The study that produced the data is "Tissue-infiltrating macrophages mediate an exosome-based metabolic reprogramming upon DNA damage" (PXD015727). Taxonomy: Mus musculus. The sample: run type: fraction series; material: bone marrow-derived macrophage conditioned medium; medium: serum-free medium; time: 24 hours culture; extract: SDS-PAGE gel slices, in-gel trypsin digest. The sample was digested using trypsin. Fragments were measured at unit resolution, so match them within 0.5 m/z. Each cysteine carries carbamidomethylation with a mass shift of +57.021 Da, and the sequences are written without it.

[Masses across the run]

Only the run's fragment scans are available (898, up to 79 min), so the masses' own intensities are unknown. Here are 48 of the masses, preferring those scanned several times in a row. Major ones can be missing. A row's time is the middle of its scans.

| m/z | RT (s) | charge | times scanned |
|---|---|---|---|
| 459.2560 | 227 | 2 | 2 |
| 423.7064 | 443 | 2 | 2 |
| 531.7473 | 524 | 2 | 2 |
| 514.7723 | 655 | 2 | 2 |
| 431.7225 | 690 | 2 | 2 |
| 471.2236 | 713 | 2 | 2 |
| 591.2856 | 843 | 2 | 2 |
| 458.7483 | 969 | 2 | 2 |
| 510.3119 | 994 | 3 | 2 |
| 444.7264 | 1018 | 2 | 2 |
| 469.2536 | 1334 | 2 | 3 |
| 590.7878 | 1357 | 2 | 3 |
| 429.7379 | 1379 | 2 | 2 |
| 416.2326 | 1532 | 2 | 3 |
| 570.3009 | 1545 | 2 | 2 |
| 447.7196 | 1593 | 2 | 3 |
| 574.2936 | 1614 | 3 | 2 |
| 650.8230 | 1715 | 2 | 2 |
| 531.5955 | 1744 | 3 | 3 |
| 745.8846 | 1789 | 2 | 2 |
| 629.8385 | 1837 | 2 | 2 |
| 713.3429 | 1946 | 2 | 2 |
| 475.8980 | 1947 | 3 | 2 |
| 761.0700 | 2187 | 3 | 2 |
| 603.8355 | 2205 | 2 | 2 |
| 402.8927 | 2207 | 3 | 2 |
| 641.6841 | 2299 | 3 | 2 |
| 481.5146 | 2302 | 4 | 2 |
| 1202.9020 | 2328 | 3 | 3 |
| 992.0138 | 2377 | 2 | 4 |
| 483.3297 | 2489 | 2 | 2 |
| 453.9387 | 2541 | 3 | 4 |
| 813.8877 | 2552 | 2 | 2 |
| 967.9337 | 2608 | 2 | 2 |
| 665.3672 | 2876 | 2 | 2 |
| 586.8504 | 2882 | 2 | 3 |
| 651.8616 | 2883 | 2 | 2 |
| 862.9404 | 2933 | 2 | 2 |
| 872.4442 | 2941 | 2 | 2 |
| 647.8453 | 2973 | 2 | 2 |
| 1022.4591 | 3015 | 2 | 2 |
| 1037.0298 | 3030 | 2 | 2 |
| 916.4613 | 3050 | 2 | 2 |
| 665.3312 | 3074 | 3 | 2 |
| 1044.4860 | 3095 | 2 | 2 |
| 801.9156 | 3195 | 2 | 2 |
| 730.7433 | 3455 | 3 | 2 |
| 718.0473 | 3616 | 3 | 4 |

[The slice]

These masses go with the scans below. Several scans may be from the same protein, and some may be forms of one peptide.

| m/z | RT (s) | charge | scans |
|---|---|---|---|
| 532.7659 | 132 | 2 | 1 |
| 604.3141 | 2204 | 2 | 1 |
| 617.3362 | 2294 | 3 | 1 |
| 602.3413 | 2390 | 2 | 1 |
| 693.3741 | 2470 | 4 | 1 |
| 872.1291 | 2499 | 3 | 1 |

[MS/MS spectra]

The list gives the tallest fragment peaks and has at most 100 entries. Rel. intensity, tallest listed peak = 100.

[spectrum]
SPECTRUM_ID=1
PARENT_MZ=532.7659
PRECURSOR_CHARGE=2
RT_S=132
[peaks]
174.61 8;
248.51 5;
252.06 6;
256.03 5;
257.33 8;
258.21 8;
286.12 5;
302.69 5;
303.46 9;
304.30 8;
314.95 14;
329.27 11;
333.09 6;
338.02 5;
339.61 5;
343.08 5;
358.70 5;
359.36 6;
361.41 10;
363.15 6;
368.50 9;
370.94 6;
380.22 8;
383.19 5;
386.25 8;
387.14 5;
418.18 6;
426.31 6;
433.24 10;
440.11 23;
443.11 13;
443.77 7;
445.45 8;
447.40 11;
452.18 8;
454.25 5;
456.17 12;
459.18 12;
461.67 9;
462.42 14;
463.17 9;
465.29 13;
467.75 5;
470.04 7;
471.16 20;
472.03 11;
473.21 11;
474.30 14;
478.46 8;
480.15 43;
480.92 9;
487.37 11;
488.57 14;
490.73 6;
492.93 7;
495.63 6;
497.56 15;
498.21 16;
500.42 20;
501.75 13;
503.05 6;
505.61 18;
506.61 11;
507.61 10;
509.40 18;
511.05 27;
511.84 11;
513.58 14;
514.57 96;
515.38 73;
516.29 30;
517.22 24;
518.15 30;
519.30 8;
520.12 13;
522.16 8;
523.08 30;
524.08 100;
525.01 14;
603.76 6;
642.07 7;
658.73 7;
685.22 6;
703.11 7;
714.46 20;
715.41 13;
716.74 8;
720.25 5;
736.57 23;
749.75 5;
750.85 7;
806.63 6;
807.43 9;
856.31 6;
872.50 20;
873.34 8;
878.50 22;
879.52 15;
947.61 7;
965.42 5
Peak assignments:
- 329.27: b4
- 524.08: p-H2O²⁺
- 714.46: b7
- 736.57: y7
- 807.43: y8
- 872.50: b9
- 873.34: b9 13C
- 878.50: y9
- 879.52: y9 13C
- 965.42: y10
Likeliest peptide: VSAAKEQGTSS
Posterior probability: 99%
Runners-up: n/a
Protein: Mitochondrial intermembrane space import and assembly protein 40 (Chchd4, Q8VEA4)

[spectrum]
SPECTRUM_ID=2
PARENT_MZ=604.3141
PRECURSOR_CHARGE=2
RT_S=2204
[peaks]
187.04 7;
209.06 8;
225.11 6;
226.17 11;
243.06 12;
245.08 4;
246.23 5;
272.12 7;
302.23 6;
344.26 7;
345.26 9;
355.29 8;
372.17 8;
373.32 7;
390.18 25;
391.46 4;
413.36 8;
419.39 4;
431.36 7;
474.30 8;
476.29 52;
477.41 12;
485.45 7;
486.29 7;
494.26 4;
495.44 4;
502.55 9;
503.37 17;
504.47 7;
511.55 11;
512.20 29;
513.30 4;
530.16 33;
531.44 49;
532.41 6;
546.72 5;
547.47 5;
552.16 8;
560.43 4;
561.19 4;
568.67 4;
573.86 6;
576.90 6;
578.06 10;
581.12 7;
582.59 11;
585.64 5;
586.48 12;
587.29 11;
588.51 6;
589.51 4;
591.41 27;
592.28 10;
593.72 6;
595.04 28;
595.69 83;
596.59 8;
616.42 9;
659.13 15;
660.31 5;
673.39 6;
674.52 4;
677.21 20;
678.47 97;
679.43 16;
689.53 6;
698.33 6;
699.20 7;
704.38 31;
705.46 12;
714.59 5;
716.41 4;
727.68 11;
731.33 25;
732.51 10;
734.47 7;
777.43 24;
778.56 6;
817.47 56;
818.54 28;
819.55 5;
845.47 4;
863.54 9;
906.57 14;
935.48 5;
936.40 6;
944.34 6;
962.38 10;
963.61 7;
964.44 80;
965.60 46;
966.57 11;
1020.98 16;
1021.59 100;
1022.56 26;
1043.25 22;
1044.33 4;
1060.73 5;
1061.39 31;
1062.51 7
Peak assignments:
- 187.04: b2
- 246.23: y2
- 302.23: b3
- 345.26: y3
- 474.30: y4
- 511.55: y9²⁺
- 512.20: b5-H2O
- 530.16: b5
- 531.44: y5
- 532.41: y5 13C
- 595.69: p-H2O²⁺
- 677.21: b6
- 678.47: y6
- 679.43: y6 13C
- 716.41: b7-H2O
- 734.47: b7
- 777.43: y7
- 778.56: y7 13C
- 845.47: b8-H2O
- 863.54: b8
- 906.57: y8
- 944.34: b9-H2O
- 962.38: b9
- 1021.59: y9
- 1022.56: y9 13C
- 1061.39: b10
- 1062.51: b10 13C
Likeliest peptide: SVDEVFGEVVK
Posterior probability: 99%
Runners-up: n/a
Protein: UMP-CMP kinase (Cmpk1, Q9DBP5)

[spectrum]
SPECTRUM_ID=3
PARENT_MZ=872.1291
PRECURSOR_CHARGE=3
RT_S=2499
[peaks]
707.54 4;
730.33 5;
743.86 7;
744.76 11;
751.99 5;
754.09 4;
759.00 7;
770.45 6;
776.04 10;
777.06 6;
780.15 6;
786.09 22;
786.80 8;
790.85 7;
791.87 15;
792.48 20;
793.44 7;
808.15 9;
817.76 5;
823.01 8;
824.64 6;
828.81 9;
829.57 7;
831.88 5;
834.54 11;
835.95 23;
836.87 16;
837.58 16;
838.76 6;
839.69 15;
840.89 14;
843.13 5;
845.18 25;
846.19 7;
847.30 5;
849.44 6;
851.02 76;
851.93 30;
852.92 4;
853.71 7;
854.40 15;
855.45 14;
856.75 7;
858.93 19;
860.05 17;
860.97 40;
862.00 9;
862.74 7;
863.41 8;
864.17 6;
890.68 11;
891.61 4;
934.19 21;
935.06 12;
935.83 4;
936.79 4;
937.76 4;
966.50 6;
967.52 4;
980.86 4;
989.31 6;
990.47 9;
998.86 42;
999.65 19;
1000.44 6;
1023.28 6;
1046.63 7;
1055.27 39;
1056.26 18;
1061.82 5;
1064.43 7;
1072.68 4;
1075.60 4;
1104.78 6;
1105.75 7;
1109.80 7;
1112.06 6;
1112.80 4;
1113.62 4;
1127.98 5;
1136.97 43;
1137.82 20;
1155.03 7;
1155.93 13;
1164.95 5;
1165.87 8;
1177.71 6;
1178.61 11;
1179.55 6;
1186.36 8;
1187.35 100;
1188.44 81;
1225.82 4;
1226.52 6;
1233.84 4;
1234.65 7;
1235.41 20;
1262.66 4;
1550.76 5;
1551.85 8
Peak assignments:
- 707.54: y6
- 776.04: y13²⁺
- 934.19: y16²⁺
- 998.86: y17²⁺
- 1055.27: y18²⁺
- 1136.97: y19²⁺
- 1187.35: y20²⁺
Likeliest peptide: IQTYLESTKPIIDLYEEM(+15.99)GKVK
Posterior probability: 99%
Runners-up: n/a
Protein: UMP-CMP kinase (Cmpk1, Q9DBP5)

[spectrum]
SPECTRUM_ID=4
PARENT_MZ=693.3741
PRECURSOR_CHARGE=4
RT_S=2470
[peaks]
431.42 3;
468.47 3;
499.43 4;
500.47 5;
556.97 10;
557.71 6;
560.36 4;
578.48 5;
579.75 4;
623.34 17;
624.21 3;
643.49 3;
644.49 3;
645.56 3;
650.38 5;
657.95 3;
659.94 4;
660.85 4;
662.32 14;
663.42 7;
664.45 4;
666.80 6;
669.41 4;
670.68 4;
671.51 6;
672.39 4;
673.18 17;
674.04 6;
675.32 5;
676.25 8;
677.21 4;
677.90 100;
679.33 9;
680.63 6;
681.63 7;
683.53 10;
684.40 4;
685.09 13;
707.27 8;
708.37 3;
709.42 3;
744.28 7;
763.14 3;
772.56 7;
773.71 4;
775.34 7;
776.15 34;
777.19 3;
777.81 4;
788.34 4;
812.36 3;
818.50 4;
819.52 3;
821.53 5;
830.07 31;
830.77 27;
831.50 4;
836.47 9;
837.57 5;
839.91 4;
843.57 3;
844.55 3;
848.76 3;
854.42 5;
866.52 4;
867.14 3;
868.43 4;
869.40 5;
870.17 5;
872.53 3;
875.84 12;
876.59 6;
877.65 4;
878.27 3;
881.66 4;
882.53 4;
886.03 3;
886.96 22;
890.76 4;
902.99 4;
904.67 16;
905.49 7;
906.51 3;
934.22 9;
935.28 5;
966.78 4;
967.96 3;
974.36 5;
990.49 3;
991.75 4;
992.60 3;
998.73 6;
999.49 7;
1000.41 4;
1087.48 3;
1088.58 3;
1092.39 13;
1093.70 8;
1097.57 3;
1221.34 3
Peak assignments:
- 556.97: y9²⁺
- 623.34: y16³⁺
- 662.32: b5
- 663.42: b5 13C
- 775.34: b6
- 776.15: y13²⁺
- 830.07: b14²⁺
- 836.47: y7
- 837.57: y7 13C
- 875.84: b22³⁺
- 886.96: b15²⁺
- 904.67: b7
- 905.49: b7 13C
- 934.22: y16²⁺
- 999.49: y8
- 1000.41: y8 13C
- 1092.39: b9
Likeliest peptide: RIQTYLESTKPIIDLYEEM(+15.99)GKVK
Posterior probability: 99%
Runners-up: n/a
Protein: UMP-CMP kinase (Cmpk1, Q9DBP5)

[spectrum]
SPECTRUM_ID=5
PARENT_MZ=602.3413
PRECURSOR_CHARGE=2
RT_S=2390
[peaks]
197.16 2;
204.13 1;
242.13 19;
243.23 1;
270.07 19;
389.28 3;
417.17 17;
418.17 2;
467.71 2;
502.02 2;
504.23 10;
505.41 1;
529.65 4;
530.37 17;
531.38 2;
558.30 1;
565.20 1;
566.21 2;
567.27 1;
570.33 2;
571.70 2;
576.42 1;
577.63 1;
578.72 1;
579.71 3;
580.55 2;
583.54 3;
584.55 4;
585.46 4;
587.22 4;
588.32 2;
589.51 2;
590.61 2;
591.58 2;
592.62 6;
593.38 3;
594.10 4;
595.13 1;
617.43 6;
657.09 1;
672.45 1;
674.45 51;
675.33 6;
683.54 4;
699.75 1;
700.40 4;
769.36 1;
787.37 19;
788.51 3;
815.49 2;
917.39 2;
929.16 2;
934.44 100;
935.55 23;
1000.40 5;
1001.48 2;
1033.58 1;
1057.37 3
Peak assignments:
- 389.28: a4
- 417.17: b4 or y4
- 530.37: y5 or b5
- 587.22: b6
- 588.32: b6 13C
- 617.43: y6
- 674.45: y7
- 675.33: y7 13C
- 787.37: b8 or y8
Likeliest peptide: (+42.01)-SISSLGSIGKGR
Posterior probability: 90%
Runners-up: n/a
Protein: Zinc finger protein 185 (Zfp185, G5E8W8)

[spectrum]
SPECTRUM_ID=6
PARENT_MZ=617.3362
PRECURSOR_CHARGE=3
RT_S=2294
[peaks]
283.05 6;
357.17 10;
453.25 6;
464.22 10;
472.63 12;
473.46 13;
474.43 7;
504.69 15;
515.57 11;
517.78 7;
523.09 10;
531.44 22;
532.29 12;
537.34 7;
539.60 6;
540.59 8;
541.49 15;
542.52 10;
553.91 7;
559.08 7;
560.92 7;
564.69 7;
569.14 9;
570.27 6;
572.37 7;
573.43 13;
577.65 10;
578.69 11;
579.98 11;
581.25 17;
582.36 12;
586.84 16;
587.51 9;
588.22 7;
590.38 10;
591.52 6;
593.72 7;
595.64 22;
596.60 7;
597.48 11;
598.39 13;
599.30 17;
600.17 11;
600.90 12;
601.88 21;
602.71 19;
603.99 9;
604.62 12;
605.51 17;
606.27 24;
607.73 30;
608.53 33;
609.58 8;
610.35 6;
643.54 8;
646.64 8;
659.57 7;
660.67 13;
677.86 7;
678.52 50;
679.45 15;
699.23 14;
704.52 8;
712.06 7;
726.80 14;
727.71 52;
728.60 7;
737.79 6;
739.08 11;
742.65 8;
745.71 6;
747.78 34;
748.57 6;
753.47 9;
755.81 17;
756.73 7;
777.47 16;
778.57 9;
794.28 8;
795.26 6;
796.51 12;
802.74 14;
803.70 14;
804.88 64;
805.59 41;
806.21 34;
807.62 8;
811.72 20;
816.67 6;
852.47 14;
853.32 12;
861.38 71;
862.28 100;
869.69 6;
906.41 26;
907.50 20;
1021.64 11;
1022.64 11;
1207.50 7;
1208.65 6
Against scan 2, this peptide measures about 642.37 Da heavier. Shared peaks include scan 2's y5, y6, y7, y8 and y9.
Peak assignments:
- 357.17: b3
- 531.44: y5
- 560.92: y10²⁺
- 586.84: b11²⁺
- 604.62: y11²⁺
- 643.54: b6
- 660.67: b12²⁺
- 678.52: y6
- 679.45: y6 13C
- 712.06: y13²⁺
- 747.78: y14²⁺
- 753.47: b14²⁺
- 777.47: y7
- 778.57: y7 13C
- 804.88: y15²⁺
- 852.47: b16²⁺ or y16-H2O²⁺
- 861.38: y16²⁺
- 906.41: y8
- 1021.64: y9
Likeliest peptide: KIDASKSVDEVFGEVVK
Posterior probability: 99%
Runners-up: n/a
Protein: UMP-CMP kinase (Cmpk1, Q9DBP5)

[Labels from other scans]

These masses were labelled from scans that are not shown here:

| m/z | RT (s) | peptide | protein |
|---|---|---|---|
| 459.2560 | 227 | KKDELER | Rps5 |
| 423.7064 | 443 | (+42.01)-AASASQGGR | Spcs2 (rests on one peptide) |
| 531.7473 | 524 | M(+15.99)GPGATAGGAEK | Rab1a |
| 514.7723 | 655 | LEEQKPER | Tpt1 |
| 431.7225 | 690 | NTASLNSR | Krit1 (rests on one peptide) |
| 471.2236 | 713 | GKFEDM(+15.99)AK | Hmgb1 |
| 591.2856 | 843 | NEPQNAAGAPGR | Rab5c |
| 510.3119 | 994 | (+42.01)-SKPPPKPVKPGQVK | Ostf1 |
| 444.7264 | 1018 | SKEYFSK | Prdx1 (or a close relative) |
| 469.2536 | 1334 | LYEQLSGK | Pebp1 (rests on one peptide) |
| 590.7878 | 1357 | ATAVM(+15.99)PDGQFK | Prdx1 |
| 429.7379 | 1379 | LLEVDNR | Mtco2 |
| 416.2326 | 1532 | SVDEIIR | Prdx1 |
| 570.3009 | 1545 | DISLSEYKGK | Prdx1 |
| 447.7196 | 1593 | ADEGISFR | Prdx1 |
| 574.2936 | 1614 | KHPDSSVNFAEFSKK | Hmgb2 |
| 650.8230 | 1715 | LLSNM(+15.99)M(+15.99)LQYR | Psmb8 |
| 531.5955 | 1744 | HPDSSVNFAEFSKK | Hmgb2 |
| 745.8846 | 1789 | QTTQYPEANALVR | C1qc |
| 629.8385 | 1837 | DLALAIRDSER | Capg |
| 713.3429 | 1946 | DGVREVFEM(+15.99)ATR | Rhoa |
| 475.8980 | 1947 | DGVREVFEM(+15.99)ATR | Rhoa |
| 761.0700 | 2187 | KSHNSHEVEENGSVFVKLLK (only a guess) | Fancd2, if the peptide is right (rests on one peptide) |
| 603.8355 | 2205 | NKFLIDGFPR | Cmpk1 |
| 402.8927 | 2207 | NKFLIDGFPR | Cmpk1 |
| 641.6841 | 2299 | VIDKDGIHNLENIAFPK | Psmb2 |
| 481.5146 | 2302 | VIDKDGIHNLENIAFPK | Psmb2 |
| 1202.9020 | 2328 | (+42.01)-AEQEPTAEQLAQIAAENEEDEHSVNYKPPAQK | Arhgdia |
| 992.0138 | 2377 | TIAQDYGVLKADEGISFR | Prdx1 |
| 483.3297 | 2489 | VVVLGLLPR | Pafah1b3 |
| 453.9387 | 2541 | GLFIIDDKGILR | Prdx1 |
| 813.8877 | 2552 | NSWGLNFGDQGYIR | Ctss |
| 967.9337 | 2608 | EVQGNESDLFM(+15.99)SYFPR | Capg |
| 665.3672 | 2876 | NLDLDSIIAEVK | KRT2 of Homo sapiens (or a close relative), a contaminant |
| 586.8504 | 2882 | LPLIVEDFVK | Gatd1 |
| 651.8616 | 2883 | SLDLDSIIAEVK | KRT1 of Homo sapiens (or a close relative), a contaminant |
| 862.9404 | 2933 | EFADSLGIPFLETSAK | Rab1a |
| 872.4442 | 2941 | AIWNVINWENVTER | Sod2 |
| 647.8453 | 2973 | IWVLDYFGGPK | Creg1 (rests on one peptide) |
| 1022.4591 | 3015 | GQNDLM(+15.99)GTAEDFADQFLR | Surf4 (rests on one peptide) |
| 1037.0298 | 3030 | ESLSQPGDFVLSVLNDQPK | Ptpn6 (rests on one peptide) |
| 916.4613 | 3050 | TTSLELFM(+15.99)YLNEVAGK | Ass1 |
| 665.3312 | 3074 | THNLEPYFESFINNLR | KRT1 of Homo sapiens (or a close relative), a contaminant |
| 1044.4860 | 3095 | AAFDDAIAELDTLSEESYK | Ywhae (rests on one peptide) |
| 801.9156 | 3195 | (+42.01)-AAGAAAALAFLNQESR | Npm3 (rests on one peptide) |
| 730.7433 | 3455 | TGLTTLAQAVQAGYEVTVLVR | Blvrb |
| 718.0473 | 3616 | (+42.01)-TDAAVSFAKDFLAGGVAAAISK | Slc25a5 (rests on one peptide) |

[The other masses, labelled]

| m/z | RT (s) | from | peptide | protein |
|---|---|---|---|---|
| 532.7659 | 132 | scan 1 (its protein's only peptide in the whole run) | VSAAKEQGTSS | Chchd4 (rests on one peptide) |
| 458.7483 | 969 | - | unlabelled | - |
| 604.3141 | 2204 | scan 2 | SVDEVFGEVVK | Cmpk1 |
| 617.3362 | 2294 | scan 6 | KIDASKSVDEVFGEVVK | Cmpk1 |
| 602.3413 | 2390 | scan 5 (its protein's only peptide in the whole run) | (+42.01)-SISSLGSIGKGR | Zfp185 (rests on one peptide) |
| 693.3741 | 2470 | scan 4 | RIQTYLESTKPIIDLYEEM(+15.99)GKVK | Cmpk1 |
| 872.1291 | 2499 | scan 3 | IQTYLESTKPIIDLYEEM(+15.99)GKVK | Cmpk1 |

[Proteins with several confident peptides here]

- Scans 2, 3, 4 and 6: 4 peptides of UMP-CMP kinase (Cmpk1, Q9DBP5). These scans cover residues 151-190 of its 196 residues.